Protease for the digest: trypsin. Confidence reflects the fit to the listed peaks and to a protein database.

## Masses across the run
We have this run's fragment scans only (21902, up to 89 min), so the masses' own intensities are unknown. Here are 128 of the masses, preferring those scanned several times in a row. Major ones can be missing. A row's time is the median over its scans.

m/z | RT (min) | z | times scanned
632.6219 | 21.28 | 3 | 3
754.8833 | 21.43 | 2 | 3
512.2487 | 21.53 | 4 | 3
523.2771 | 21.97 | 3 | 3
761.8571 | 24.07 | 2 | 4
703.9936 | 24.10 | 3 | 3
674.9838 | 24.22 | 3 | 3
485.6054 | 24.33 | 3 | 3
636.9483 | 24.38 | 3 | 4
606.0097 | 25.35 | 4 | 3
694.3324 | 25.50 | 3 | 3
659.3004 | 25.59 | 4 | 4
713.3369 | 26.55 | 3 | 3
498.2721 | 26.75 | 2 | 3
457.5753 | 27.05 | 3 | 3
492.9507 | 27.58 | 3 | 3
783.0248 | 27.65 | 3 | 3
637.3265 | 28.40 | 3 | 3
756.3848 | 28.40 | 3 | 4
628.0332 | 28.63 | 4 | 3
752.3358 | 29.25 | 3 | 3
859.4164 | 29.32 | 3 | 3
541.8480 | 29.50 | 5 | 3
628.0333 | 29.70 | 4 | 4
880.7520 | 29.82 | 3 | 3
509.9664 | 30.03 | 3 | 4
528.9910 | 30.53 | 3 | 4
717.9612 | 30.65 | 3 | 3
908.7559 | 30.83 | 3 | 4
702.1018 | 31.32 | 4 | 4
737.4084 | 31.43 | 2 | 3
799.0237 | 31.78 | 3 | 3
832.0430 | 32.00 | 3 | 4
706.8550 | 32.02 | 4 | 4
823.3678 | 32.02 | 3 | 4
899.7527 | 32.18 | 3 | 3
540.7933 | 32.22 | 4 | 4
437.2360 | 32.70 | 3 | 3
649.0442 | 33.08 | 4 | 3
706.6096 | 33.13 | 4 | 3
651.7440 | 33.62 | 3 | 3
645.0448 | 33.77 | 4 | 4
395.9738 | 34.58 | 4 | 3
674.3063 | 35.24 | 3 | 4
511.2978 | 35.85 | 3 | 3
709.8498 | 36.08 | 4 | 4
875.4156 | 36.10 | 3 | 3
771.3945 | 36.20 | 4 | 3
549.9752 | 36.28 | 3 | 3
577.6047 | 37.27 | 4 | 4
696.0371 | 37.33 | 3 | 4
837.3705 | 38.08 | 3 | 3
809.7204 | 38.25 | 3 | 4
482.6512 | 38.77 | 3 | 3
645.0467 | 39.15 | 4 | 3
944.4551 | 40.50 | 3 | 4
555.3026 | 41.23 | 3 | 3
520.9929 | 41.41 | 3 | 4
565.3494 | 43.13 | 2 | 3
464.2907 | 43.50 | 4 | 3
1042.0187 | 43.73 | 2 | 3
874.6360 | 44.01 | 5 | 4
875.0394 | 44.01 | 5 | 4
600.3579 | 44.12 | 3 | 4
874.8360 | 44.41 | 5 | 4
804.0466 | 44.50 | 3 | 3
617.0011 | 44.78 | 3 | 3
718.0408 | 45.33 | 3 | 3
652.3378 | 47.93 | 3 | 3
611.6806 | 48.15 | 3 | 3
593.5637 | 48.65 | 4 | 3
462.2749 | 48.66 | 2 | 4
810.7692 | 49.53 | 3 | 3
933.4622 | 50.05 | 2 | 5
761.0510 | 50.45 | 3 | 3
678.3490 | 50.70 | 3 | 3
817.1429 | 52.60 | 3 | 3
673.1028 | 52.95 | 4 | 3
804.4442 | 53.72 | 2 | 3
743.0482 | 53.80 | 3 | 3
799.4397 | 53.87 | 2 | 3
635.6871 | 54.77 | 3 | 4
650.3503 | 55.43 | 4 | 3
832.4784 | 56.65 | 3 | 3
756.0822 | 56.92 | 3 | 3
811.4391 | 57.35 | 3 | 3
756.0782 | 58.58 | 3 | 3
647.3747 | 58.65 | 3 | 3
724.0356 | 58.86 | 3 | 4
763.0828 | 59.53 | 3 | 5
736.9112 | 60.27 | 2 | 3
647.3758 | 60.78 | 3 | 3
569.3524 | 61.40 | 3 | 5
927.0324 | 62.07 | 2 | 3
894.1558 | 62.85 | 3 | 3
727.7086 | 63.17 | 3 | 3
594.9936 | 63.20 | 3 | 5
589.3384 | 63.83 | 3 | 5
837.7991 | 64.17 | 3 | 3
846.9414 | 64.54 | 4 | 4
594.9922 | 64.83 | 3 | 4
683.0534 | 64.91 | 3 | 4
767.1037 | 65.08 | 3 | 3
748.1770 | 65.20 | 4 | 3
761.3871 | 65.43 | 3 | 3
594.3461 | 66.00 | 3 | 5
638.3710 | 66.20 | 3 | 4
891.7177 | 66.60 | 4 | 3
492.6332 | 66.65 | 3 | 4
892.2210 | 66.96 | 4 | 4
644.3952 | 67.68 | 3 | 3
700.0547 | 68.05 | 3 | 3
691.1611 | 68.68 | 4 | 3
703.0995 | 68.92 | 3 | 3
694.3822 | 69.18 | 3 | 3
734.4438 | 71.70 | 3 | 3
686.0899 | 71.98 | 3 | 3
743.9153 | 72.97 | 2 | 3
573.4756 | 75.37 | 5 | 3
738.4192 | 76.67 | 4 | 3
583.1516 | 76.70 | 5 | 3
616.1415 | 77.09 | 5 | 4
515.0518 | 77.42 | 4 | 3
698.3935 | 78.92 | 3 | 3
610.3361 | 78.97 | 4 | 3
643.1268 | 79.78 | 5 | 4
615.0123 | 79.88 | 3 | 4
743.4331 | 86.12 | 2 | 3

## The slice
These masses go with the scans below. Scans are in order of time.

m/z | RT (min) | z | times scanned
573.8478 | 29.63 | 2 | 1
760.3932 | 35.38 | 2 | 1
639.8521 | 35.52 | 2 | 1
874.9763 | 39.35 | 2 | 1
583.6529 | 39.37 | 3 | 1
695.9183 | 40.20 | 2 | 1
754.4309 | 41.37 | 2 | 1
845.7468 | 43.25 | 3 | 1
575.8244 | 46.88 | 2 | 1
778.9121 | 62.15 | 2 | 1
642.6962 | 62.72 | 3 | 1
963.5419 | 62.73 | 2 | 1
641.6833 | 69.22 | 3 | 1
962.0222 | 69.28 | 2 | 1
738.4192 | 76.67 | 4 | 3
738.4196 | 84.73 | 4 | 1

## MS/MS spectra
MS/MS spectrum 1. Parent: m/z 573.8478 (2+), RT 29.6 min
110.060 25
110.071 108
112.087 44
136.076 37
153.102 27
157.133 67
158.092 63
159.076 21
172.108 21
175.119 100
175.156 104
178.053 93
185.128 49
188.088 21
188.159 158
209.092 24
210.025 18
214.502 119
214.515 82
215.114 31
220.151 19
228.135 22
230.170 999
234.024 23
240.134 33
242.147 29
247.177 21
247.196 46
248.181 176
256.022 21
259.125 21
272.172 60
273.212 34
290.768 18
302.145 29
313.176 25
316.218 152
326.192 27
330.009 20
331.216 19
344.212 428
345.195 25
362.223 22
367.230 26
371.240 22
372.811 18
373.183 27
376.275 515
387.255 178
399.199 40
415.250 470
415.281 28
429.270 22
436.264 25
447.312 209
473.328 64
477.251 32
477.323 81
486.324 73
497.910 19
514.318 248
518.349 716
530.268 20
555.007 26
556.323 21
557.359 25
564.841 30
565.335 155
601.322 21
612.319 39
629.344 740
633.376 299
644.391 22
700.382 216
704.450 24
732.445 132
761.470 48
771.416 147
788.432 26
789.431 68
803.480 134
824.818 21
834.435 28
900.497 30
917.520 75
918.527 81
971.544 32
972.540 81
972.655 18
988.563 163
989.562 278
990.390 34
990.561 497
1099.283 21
Annotated peaks: 376.28 y1+, 447.31 y2+, 518.35 y3+, 633.38 y4+, 732.45 y5+, 803.48 y6+, 344.21 b1+, 415.25 b2+, 514.32 b3+, 629.34 b4+, 700.38 b5+, 771.42 b6+, 612.32 b4-NH3+, 316.22 a1+, 387.26 a2+, 486.32 a3+, 564.84 prec-H2O++, 565.34 prec-NH3++, 230.17 intact tag
Top candidate: (+229.16)-NAVDAAK(+229.16)
ID confidence: 99%

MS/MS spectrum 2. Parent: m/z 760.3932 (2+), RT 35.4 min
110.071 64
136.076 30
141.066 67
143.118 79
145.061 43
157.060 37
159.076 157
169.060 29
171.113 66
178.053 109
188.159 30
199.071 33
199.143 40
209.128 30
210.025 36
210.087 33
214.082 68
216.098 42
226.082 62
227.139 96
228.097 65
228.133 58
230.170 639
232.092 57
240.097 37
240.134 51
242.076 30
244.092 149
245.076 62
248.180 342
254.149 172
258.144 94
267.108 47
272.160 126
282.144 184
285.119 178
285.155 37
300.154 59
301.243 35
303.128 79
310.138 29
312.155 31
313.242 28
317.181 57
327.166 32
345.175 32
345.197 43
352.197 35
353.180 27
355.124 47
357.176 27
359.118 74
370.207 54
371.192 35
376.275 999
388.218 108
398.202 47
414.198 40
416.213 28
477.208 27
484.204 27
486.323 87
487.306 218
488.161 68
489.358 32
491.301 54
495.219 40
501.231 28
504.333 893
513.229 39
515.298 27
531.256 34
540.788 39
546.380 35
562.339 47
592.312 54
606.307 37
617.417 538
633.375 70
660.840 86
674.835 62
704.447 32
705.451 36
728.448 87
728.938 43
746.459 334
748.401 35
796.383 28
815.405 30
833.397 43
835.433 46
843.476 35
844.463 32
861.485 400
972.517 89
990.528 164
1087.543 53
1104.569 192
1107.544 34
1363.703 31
Annotated peaks: 376.28 y1+, 504.33 y2+, 617.42 y3+, 746.46 y4+, 861.49 y5+, 990.53 y6+, 1104.57 y7+, 159.08 b2+, 303.13 b4+, 416.21 b5+, 486.32 y2-H2O+, 487.31 y2-NH3+, 728.45 y4-H2O+, 843.48 y5-H2O+, 844.46 y5-NH3+, 972.52 y6-H2O+, 1087.54 y7-NH3+, 141.07 b2-H2O+, 228.10 b3-H2O+, 285.12 b4-H2O+, 398.20 b5-H2O+, 513.23 b6-NH3+, 388.22 a5+, 143.12 GL-CO internal, 145.06 SG internal, 171.11 GL internal, 214.08 SSG-H2O internal, 216.10 NE-CO internal, 226.08 NE-H2O internal, 228.13 LN internal, 232.09 SSG internal, 240.13 SGL-H2O internal, 244.09 NE internal, 245.08 ED internal, 258.14 SGL internal, 285.16 GLN internal, 345.18 SSGL internal, 353.18 EIQ-H2O internal, 357.18 LNE internal, 359.12 NED internal, 371.19 EIQ internal, 414.20 GLNE internal, 488.16 NEDE internal, 230.17 intact tag
Top candidate: ASSGLNEDEIQK(+229.16)
ID confidence: 99%

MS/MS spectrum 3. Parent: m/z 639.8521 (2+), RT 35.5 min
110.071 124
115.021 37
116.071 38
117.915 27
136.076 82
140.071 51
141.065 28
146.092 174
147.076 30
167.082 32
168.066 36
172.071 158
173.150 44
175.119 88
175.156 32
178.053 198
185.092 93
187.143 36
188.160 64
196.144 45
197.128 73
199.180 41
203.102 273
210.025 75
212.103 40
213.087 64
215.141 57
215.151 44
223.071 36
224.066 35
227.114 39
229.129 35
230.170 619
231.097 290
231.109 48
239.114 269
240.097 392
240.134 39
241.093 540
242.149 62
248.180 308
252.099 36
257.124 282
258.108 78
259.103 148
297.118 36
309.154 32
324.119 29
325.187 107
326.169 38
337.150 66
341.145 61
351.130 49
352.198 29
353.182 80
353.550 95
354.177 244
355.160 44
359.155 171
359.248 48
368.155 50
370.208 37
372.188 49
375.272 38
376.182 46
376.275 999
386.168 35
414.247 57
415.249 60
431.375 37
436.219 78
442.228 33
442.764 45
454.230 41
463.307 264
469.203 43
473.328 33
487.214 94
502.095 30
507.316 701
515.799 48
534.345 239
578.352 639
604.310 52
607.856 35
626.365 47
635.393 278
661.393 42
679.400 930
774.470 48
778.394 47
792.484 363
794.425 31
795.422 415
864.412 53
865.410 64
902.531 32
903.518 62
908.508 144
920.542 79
Annotated peaks: 376.28 y1+, 507.32 y2+, 578.35 y3+, 679.40 y4+, 792.48 y5+, 920.54 y6+, 231.10 b2+, 359.16 b3+, 487.21 b4+, 359.25 y1-NH3+, 661.39 y4-H2O+, 774.47 y5-H2O+, 902.53 y6-H2O+, 903.52 y6-NH3+, 515.80 y7-H2O++, 213.09 b2-H2O+, 341.15 b3-H2O+, 469.20 b4-H2O+, 203.10 a2+, 368.16 EQQ-H2O internal, 370.21 QQL internal, 386.17 EQQ internal, 230.17 intact tag
Top candidate: TEQQLTAMK(+229.16)
ID confidence: 99%

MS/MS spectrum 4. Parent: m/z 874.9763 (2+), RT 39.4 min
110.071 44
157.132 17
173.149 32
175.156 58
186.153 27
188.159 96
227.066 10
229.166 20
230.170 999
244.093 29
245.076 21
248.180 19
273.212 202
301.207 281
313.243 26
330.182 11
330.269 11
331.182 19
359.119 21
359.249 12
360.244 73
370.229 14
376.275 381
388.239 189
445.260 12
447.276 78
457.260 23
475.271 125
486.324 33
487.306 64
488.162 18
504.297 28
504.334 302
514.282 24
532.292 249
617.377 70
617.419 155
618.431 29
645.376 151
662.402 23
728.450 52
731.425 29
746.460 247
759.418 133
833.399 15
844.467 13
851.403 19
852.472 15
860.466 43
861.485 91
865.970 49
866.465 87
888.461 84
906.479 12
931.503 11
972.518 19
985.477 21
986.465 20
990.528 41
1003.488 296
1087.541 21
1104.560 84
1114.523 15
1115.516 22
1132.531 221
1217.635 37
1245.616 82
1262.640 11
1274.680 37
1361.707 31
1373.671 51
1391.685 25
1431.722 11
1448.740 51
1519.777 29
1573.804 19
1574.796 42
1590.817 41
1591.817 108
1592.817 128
Compared with scan 2, the neutral mass is about 229.17 Da heavier. Shared peaks include that scan's y1+, y2+, y3+, y4+, y5+ and y6+. Moved by the same mass: scan 2's b2+ to 388.24, b4+ to 532.29, b5+ to 645.38.
Annotated peaks: 376.28 y1+, 504.33 y2+, 617.42 y3+, 746.46 y4+, 861.49 y5+, 990.53 y6+, 1274.68 y9+, 1361.71 y10+, 1448.74 y11+, 301.21 b1+, 388.24 b2+, 475.27 b3+, 532.29 b4+, 645.38 b5+, 759.42 b6+, 888.46 b7+, 1003.49 b8+, 1132.53 b9+, 1245.62 b10+, 1373.67 b11+, 359.25 y1-NH3+, 486.32 y2-H2O+, 487.31 y2-NH3+, 728.45 y4-H2O+, 844.47 y5-NH3+, 972.52 y6-H2O+, 1087.54 y7-NH3+, 1431.72 y11-NH3+, 370.23 b2-H2O+, 457.26 b3-H2O+, 514.28 b4-H2O+, 985.48 b8-H2O+, 986.47 b8-NH3+, 1114.52 b9-H2O+, 273.21 a1+, 360.24 a2+, 447.28 a3+, 504.30 a4+, 617.38 a5+, 731.43 a6+, 860.47 a7+, 865.97 prec-H2O++, 866.47 prec-NH3++, 227.07 ED-H2O internal, 244.09 NE internal, 245.08 ED internal, 359.12 NED internal, 488.16 NEDE internal, 230.17 intact tag
Top candidate: (+229.16)-ASSGLNEDEIQK(+229.16)
ID confidence: 99%

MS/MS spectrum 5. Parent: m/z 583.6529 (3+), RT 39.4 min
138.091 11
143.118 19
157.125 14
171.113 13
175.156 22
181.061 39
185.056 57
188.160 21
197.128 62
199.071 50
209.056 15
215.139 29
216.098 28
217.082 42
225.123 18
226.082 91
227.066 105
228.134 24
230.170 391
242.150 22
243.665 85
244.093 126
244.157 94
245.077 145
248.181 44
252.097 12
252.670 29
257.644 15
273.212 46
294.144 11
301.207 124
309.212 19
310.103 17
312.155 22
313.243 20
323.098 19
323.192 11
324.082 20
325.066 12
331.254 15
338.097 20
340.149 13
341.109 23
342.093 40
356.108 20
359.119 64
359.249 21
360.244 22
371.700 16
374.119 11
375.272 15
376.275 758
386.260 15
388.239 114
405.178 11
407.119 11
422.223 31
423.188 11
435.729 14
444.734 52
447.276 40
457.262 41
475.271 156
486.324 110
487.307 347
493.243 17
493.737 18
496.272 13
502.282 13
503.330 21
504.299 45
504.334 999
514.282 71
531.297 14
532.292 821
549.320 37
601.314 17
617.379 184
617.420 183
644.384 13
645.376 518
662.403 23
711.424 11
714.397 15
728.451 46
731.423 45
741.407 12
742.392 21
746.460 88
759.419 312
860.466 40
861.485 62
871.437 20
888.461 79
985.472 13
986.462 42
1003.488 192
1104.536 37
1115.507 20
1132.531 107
Same neutral mass as scan 4, in a different charge state and at about the same time. Shared peaks include that scan's b7+, b8+, b9+, y1+, y2+, y3+, y4+ and y5+.
Annotated peaks: 376.28 y1+, 504.33 y2+, 252.67 y2++, 617.42 y3+, 309.21 y3++, 746.46 y4+, 861.49 y5+, 301.21 b1+, 388.24 b2+, 475.27 b3+, 532.29 b4+, 645.38 b5+, 759.42 b6+, 888.46 b7+, 1003.49 b8+, 1132.53 b9+, 359.25 y1-NH3+, 486.32 y2-H2O+, 487.31 y2-NH3+, 244.16 y2-NH3++, 728.45 y4-H2O+, 457.26 b3-H2O+, 514.28 b4-H2O+, 741.41 b6-H2O+, 742.39 b6-NH3+, 871.44 b7-NH3+, 985.47 b8-H2O+, 986.46 b8-NH3+, 1115.51 b9-NH3+, 273.21 a1+, 360.24 a2+, 447.28 a3+, 504.30 a4+, 617.38 a5+, 731.42 a6+, 860.47 a7+, 1104.54 a9+, 143.12 GL-CO internal, 171.11 GL internal, 216.10 NE-CO internal, 217.08 ED-CO internal, 226.08 NE-H2O internal, 227.07 ED-H2O internal, 228.13 LN internal, 242.15 IQ internal, 244.09 NE internal, 245.08 ED internal, 341.11 NED-H2O internal, 356.11 EDE-H2O internal, 359.12 NED internal, 374.12 EDE internal, 230.17 intact tag
Top candidate: (+229.16)-ASSGLNEDEIQK(+229.16)
ID confidence: 99%

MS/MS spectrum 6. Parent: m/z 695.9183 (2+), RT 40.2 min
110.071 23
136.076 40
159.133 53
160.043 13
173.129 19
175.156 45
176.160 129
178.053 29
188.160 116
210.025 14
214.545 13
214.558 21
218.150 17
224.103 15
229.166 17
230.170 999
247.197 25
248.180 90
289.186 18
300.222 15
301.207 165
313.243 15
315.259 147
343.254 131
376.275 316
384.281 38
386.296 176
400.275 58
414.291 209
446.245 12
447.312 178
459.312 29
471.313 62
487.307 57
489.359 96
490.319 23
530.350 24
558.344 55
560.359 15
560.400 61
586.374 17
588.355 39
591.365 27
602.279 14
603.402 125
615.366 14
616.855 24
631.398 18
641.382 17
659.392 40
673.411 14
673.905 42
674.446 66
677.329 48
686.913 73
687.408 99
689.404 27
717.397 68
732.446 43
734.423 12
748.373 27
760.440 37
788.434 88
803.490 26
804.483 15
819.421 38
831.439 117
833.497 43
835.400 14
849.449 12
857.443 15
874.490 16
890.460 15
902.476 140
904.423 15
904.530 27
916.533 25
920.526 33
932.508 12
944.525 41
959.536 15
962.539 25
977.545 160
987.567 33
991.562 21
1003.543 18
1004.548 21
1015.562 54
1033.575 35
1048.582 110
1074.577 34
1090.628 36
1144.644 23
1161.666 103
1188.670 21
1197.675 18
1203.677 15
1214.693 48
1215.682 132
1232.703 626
Annotated peaks: 376.28 y1+, 490.32 y2+, 603.40 y3+, 732.45 y4+, 833.50 y5+, 1048.58 y7+, 343.25 b1+, 558.34 b3+, 659.39 b4+, 788.43 b5+, 1015.56 b7+, 586.37 y3-NH3+, 916.53 y6-H2O+, 641.38 b4-H2O+, 315.26 a1+, 530.35 a3+, 631.40 a4+, 760.44 a5+, 987.57 a7+, 686.91 prec-H2O++, 687.41 prec-NH3++, 230.17 intact tag
Top candidate: (+229.16)-INTTELNK(+229.16)
ID confidence: 99%

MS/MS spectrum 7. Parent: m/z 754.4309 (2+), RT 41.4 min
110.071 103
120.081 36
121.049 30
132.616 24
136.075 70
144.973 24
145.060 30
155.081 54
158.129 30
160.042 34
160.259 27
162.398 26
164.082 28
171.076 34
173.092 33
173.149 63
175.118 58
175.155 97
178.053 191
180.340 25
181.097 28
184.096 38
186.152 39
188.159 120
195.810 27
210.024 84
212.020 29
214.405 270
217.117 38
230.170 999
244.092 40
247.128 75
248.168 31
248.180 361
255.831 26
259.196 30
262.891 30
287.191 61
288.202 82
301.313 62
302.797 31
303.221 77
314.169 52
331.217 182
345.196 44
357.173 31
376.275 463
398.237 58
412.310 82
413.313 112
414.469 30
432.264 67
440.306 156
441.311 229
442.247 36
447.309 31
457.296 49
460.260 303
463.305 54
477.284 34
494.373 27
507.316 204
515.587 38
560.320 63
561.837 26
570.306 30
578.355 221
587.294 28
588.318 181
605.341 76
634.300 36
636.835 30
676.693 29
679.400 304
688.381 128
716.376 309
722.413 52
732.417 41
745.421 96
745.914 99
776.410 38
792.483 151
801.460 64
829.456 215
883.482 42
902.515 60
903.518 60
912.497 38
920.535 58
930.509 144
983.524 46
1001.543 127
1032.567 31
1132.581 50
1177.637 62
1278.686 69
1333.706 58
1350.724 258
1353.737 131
Against scan 3, this peptide measures about 229.16 Da heavier. The peaks in common include that scan's y1+, y2+, y3+, y4+, y5+ and y6+. Moved by the same mass: that scan's b2+ to 460.26, b3+ to 588.32, b4+ to 716.38.
Annotated peaks: 376.28 y1+, 507.32 y2+, 578.36 y3+, 679.40 y4+, 792.48 y5+, 920.54 y6+, 1177.64 y8+, 331.22 b1+, 460.26 b2+, 588.32 b3+, 716.38 b4+, 829.46 b5+, 930.51 b6+, 1001.54 b7+, 1132.58 b8+, 903.52 y6-NH3+, 442.25 b2-H2O+, 570.31 b3-H2O+, 912.50 b6-H2O+, 303.22 a1+, 432.26 a2+, 560.32 a3+, 688.38 a4+, 801.46 a5+, 902.52 a6+, 745.42 prec-H2O++, 745.91 prec-NH3++, 230.17 intact tag
Top candidate: (+229.16)-TEQQLTAMK(+229.16)
ID confidence: 99%

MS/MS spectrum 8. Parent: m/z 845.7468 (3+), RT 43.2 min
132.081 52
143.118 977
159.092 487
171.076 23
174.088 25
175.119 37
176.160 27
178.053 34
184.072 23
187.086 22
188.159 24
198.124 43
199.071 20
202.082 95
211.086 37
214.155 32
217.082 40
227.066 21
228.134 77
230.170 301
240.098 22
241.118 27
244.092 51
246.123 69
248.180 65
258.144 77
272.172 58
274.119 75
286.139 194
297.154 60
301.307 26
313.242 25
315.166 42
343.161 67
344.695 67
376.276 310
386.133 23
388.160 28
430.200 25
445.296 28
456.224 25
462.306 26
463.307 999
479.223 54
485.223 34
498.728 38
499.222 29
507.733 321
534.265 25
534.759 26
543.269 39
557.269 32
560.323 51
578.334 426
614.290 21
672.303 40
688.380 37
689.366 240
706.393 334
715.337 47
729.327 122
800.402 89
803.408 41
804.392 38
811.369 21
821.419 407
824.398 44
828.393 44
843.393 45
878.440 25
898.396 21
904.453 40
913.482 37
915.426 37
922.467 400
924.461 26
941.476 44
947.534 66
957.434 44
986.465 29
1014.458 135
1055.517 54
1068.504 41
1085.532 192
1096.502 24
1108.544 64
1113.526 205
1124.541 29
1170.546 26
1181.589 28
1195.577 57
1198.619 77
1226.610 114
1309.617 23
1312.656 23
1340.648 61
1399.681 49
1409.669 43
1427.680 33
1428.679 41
Annotated peaks: -
Top candidate: unknown

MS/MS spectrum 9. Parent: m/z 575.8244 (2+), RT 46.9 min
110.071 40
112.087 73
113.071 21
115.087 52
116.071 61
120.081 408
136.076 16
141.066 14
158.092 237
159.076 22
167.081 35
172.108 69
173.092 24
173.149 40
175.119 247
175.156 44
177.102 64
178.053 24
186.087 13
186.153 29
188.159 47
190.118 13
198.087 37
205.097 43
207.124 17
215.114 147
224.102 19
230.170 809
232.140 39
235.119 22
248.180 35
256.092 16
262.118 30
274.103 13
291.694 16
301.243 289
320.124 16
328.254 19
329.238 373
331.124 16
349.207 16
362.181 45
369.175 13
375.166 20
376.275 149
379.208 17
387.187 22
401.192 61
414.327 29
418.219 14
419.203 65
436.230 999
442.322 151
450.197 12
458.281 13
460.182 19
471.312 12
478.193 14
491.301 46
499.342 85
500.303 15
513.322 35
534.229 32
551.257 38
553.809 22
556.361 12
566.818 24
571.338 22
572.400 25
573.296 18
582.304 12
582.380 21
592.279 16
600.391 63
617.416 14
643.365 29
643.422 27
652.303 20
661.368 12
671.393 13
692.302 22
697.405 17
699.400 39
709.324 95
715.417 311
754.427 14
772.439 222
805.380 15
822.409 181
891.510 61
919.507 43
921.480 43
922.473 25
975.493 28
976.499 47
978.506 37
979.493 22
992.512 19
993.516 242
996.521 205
Annotated peaks: 175.12 y1+, 232.14 y2+, 379.21 y3+, 436.23 y4+, 551.26 y5+, 652.30 y6+, 709.32 y7+, 822.41 y8+, 329.24 b1+, 442.32 b2+, 499.34 b3+, 600.39 b4+, 715.42 b5+, 772.44 b6+, 919.51 b7+, 158.09 y1-NH3+, 215.11 y2-NH3+, 362.18 y3-NH3+, 418.22 y4-H2O+, 419.20 y4-NH3+, 534.23 y5-NH3+, 692.30 y7-NH3+, 805.38 y8-NH3+, 582.38 b4-H2O+, 697.41 b5-H2O+, 754.43 b6-H2O+, 301.24 a1+, 414.33 a2+, 572.40 a4+, 891.51 a7+, 566.82 prec-H2O++, 141.07 GT-H2O internal, 159.08 GT internal, 177.10 GF-CO internal, 205.10 GF internal, 256.09 GTD-H2O internal, 262.12 GFG internal, 274.10 GTD internal, 320.12 DGF internal, 331.12 GTDG internal, 387.19 LGTD internal, 112.09 immonium R-NH3, 120.08 immonium F, 230.17 intact tag
Top candidate: (+229.16)-VLGTDGFGR
ID confidence: 99%

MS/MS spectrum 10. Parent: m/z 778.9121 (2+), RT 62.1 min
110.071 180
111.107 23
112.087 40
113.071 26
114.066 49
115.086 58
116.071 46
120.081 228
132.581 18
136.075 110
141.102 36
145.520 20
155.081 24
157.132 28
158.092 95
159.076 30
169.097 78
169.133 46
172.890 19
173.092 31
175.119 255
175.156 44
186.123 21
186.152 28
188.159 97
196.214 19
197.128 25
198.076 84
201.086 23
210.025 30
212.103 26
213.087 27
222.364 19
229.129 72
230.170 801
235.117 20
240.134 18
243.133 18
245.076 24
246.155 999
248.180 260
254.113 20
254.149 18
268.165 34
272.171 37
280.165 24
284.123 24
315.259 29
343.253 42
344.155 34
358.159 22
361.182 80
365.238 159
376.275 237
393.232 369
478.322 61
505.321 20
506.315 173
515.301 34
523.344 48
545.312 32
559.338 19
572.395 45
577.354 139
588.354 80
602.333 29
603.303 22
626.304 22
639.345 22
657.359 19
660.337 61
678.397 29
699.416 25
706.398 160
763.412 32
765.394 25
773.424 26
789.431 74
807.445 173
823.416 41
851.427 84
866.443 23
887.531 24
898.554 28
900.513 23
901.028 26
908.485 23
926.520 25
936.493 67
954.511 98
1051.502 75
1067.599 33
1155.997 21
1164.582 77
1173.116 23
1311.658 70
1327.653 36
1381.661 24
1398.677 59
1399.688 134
Annotated peaks: 175.12 y1+, 246.16 y2+, 361.18 y3+, 603.30 y5+, 851.43 y7+, 1051.50 y9+, 1164.58 y10+, 393.23 b1+, 506.32 b2+, 577.35 b3+, 706.40 b4+, 807.45 b5+, 954.51 b6+, 1067.60 b7+, 1311.66 b9+, 158.09 y1-NH3+, 229.13 y2-NH3+, 344.16 y3-NH3+, 559.34 b3-H2O+, 789.43 b5-H2O+, 936.49 b6-H2O+, 365.24 a1+, 478.32 a2+, 678.40 a4+, 926.52 a6+, 173.09 AE-CO internal, 201.09 AE internal, 243.13 LE internal, 245.08 ED internal, 358.16 LED internal, 112.09 immonium R-NH3, 120.08 immonium F, 136.08 immonium Y, 230.17 intact tag
Top candidate: (+229.16)-YIAETFLEDAR
ID confidence: 99%
Likely interfering peptide: (+229.16)-ISDDLYVFK(+229.16), charge 2, m/z 779.45; its peaks: 376.28 y1+, 523.34 y2+, 545.31 b3+, 660.34 b4+, 773.42 b5+, 898.55 y5+

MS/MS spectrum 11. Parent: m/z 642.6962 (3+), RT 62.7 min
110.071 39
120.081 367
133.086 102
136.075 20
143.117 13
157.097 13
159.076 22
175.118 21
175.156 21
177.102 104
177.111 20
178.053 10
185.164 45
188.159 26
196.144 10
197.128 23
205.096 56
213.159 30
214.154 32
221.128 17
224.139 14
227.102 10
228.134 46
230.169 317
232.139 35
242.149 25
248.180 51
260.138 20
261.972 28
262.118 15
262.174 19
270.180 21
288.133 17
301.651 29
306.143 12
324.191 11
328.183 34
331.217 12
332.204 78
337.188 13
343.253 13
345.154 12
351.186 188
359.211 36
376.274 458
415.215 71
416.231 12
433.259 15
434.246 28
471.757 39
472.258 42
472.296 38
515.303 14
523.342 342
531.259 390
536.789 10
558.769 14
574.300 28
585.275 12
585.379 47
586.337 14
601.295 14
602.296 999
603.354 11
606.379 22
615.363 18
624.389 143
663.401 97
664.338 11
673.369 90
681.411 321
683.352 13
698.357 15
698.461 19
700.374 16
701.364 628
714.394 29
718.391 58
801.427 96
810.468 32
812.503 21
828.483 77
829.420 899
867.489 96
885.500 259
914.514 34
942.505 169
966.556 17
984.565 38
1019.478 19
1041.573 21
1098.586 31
Annotated peaks: 376.27 y1+, 523.34 y2+, 262.17 y2++, 624.39 y3+, 681.41 y4+, 828.48 y5+, 885.50 y6+, 984.57 y7+, 359.21 b1+, 416.23 b2+, 531.26 b3+, 602.30 b4+, 701.36 b5+, 829.42 b6+, 942.51 b7+, 1041.57 b8+, 1098.59 b9+, 606.38 y3-H2O+, 663.40 y4-H2O+, 332.20 y4-H2O++, 810.47 y5-H2O+, 867.49 y6-H2O+, 434.25 y6-H2O++, 966.56 y7-H2O+, 683.35 b5-H2O+, 331.22 a1+, 574.30 a4+, 673.37 a5+, 801.43 a6+, 914.51 a7+, 157.10 VG internal, 159.08 GT internal, 177.10 GF-CO internal, 185.16 LV-CO internal, 205.10 GF internal, 213.16 LV internal, 214.15 QL-CO internal, 228.13 VQ internal, 242.15 QL internal, 262.12 GFG internal, 270.18 LVG internal, 288.13 FGT-H2O internal, 306.14 FGT internal, 120.08 immonium F, 230.17 intact tag
Top candidate: (+229.16)-EGDAVQLVGFGTFK(+229.16)
ID confidence: 99%

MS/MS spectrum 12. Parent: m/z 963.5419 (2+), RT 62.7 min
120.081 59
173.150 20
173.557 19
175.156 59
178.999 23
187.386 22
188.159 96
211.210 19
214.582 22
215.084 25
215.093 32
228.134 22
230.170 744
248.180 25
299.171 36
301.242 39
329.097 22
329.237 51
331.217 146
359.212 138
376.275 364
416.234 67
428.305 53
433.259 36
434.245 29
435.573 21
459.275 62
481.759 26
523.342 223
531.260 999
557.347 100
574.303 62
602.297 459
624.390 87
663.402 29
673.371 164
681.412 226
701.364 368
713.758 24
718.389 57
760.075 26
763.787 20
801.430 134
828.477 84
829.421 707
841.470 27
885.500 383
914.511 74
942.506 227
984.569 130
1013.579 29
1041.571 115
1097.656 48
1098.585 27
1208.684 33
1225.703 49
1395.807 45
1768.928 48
The same neutral mass as scan 11, in a different charge state and at about the same time. The peaks in common include that scan's b9+, y1+, y2+, y3+, y4+, y5+, y6+ and y7+.
Annotated peaks: 376.28 y1+, 523.34 y2+, 624.39 y3+, 681.41 y4+, 828.48 y5+, 885.50 y6+, 984.57 y7+, 1097.66 y8+, 1225.70 y9+, 1395.81 y11+, 359.21 b1+, 416.23 b2+, 531.26 b3+, 602.30 b4+, 701.36 b5+, 829.42 b6+, 942.51 b7+, 1041.57 b8+, 1098.59 b9+, 663.40 y4-H2O+, 1208.68 y9-NH3+, 331.22 a1+, 574.30 a4+, 673.37 a5+, 801.43 a6+, 914.51 a7+, 1013.58 a8+, 228.13 VQ internal, 299.17 AVQ internal, 120.08 immonium F, 230.17 intact tag
Top candidate: (+229.16)-EGDAVQLVGFGTFK(+229.16)
ID confidence: 99%

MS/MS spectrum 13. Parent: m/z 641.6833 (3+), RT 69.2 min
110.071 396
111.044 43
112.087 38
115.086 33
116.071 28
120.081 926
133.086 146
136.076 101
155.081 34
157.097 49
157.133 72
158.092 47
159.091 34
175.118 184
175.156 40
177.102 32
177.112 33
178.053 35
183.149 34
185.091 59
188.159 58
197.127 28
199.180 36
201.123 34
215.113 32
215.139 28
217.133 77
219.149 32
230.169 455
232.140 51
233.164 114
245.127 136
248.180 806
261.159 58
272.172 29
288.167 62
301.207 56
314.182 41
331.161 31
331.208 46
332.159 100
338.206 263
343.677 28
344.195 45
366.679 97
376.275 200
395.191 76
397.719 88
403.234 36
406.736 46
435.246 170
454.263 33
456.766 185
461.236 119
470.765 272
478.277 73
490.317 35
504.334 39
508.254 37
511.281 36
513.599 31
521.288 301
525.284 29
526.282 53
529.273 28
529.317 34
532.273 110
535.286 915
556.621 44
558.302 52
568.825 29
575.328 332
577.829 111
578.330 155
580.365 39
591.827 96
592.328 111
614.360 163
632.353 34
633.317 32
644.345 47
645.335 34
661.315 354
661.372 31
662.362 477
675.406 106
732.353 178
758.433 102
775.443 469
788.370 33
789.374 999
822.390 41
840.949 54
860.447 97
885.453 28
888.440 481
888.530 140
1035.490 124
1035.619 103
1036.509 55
Annotated peaks: 175.12 y1+, 232.14 y2+, 331.21 y3+, 478.28 y4+, 575.33 y5+, 288.17 y5++, 662.36 y6+, 775.44 y7+, 888.53 y8+, 301.21 b1+, 461.24 b2+, 532.27 b3+, 661.32 b4+, 732.35 b5+, 789.37 b6+, 888.44 b7+, 158.09 y1-NH3+, 215.11 y2-NH3+, 314.18 y3-NH3+, 558.30 y5-NH3+, 644.35 y6-H2O+, 645.34 y6-NH3+, 633.32 a4+, 860.45 a7+, 157.10 GV internal, 185.09 SP internal, 201.12 IS internal, 217.13 PF-CO internal, 233.16 FL-CO internal, 245.13 PF internal, 261.16 FL internal, 332.16 SPF internal, 344.20 PFV internal, 112.09 immonium R-NH3, 120.08 immonium F, 230.17 intact tag
Top candidate: (+229.16)-AC(+57.02)AEAGVFLISPFVGR
ID confidence: 99%

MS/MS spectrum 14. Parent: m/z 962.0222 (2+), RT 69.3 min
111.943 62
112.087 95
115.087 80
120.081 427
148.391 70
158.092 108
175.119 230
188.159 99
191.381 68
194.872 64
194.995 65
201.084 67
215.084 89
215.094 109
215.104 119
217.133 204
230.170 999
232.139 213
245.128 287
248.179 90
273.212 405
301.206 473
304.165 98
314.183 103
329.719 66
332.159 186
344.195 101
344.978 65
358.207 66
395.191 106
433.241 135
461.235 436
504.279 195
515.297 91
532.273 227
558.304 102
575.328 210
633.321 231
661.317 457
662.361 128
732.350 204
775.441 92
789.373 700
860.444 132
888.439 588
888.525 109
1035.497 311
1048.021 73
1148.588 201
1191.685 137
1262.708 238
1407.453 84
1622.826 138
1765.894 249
Same neutral mass as scan 13, in a different charge state and at about the same time. Shared peaks include that scan's b6+, b7+, y1+, y2+, y5+, y6+, y7+ and y8+.
Annotated peaks: 175.12 y1+, 232.14 y2+, 575.33 y5+, 662.36 y6+, 775.44 y7+, 888.53 y8+, 1191.69 y11+, 1262.71 y12+, 1622.83 y15+, 301.21 b1+, 461.24 b2+, 532.27 b3+, 661.32 b4+, 732.35 b5+, 789.37 b6+, 888.44 b7+, 1035.50 b8+, 1148.59 b9+, 158.09 y1-NH3+, 314.18 y3-NH3+, 558.30 y5-NH3+, 273.21 a1+, 433.24 a2+, 504.28 a3+, 633.32 a4+, 860.44 a7+, 201.08 AE internal, 217.13 PF-CO internal, 245.13 PF internal, 304.17 GVF internal, 332.16 SPF internal, 344.20 PFV internal, 112.09 immonium R-NH3, 120.08 immonium F, 230.17 intact tag
Top candidate: (+229.16)-AC(+57.02)AEAGVFLISPFVGR
ID confidence: 99%

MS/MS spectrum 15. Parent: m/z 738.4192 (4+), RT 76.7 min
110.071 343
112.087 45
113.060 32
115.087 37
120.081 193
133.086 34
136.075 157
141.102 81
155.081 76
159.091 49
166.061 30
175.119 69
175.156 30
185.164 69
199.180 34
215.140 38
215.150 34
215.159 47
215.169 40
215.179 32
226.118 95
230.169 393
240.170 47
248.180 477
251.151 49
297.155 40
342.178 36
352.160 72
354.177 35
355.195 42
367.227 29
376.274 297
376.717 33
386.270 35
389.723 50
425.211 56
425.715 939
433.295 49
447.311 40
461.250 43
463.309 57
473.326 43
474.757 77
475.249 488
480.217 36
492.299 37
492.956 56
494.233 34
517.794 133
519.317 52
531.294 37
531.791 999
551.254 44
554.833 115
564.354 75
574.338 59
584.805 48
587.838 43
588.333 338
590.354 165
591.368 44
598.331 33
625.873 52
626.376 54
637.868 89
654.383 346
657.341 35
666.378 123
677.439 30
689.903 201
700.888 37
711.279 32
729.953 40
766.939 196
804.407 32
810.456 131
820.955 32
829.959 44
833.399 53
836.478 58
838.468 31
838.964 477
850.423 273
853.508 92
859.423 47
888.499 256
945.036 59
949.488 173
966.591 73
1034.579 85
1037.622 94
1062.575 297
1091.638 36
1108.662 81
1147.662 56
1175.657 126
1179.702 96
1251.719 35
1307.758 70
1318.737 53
Annotated peaks: 376.27 y1+, 853.51 y5+, 966.59 y6+, 1037.62 y7+, 519.32 y7++, 1108.66 y8+, 554.83 y8++, 1179.70 y9+, 590.35 y9++, 625.87 y10++, 1307.76 y11+, 654.38 y11++, 689.90 y12++, 766.94 y14++, 810.46 y15++, 838.96 y16++, 888.50 y17++, 945.04 y18++, 386.27 b1+, 251.15 b2++, 850.42 b5+, 425.72 b5++, 949.49 b6+, 475.25 b6++, 1062.58 b7+, 531.79 b7++, 1175.66 b8+, 588.33 b8++, 637.87 b9++, 666.38 b10++, 836.48 y5-NH3+, 1091.64 y8-NH3+, 829.96 y16-H2O++, 833.40 b5-NH3+, 700.89 b11-H2O++, 1034.58 a7+, 1147.66 a8+, 155.08 GP internal, 226.12 GPA internal, 297.16 PAGA internal, 112.09 immonium R-NH3, 136.08 immonium Y, 230.17 intact tag, 626.38 y10++ iso1
Top candidate: (+229.16)-RDAYDVLIVGSGPAGAAAAIYSARK(+229.16)
ID confidence: 98%

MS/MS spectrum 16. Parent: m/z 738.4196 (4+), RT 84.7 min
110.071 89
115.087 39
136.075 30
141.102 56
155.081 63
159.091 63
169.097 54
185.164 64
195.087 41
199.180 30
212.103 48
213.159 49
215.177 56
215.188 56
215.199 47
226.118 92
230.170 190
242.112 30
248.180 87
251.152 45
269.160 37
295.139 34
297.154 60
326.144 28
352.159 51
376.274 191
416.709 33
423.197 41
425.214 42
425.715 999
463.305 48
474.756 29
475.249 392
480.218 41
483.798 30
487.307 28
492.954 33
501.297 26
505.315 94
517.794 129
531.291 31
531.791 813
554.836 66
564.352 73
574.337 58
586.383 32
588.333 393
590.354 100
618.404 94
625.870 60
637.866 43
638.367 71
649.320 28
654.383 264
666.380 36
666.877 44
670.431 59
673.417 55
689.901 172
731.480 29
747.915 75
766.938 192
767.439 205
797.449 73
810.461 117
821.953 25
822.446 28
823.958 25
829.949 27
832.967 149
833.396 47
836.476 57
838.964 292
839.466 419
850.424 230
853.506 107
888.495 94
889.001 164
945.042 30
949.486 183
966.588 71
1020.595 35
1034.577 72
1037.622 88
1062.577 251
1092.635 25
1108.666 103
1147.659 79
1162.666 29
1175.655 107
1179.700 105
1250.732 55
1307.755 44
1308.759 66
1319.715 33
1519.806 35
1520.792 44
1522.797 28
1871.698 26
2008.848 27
The same precursor as scan 15, but 8 min later. The peaks in common include that scan's y11+, y11++, y12++, y14++, y15++, y16++, y17++ and y18++.
Annotated peaks: 376.27 y1+, 853.51 y5+, 966.59 y6+, 483.80 y6++, 1037.62 y7+, 1108.67 y8+, 554.84 y8++, 1179.70 y9+, 590.35 y9++, 1250.73 y10+, 625.87 y10++, 1307.76 y11+, 654.38 y11++, 689.90 y12++, 766.94 y14++, 810.46 y15++, 838.96 y16++, 888.50 y17++, 945.04 y18++, 501.30 b2+, 251.15 b2++, 850.42 b5+, 425.72 b5++, 949.49 b6+, 475.25 b6++, 1062.58 b7+, 531.79 b7++, 1175.66 b8+, 588.33 b8++, 637.87 b9++, 666.38 b10++, 822.45 b14++, 586.38 y3-NH3+, 673.42 y4-NH3+, 836.48 y5-NH3+, 1020.60 y7-NH3+, 1162.67 y9-NH3+, 833.40 b5-NH3+, 416.71 b5-H2O++, 1034.58 a7+, 1147.66 a8+, 141.10 PA-CO internal, 155.08 GP internal, 169.10 PA internal, 185.16 VL-CO internal, 213.16 VL internal, 226.12 GPA internal, 242.11 SGP internal, 297.15 PAGA internal, 136.08 immonium Y, 230.17 intact tag, 666.88 b10++ iso1, 767.44 y14++ iso1, 839.47 y16++ iso1, 889.00 y17++ iso1, 1308.76 y11+ iso1
Top candidate: (+229.16)-RDAYDVLIVGSGPAGAAAAIYSARK(+229.16)
ID confidence: 99%

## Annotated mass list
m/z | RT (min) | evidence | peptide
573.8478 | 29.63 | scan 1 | (+229.16)-NAVDAAK(+229.16)
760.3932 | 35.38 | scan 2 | ASSGLNEDEIQK(+229.16)
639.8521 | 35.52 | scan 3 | TEQQLTAMK(+229.16)
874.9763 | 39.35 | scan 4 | (+229.16)-ASSGLNEDEIQK(+229.16)
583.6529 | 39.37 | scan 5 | (+229.16)-ASSGLNEDEIQK(+229.16)
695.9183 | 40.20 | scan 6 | (+229.16)-INTTELNK(+229.16)
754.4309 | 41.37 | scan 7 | (+229.16)-TEQQLTAMK(+229.16)
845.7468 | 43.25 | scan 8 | not assigned
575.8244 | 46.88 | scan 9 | (+229.16)-VLGTDGFGR
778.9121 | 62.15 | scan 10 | (+229.16)-YIAETFLEDAR
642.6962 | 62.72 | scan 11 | (+229.16)-EGDAVQLVGFGTFK(+229.16)
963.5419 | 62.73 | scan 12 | (+229.16)-EGDAVQLVGFGTFK(+229.16)
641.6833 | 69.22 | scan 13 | (+229.16)-AC(+57.02)AEAGVFLISPFVGR
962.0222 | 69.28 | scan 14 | (+229.16)-AC(+57.02)AEAGVFLISPFVGR
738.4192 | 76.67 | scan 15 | (+229.16)-RDAYDVLIVGSGPAGAAAAIYSARK(+229.16)
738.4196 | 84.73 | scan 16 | (+229.16)-RDAYDVLIVGSGPAGAAAAIYSARK(+229.16)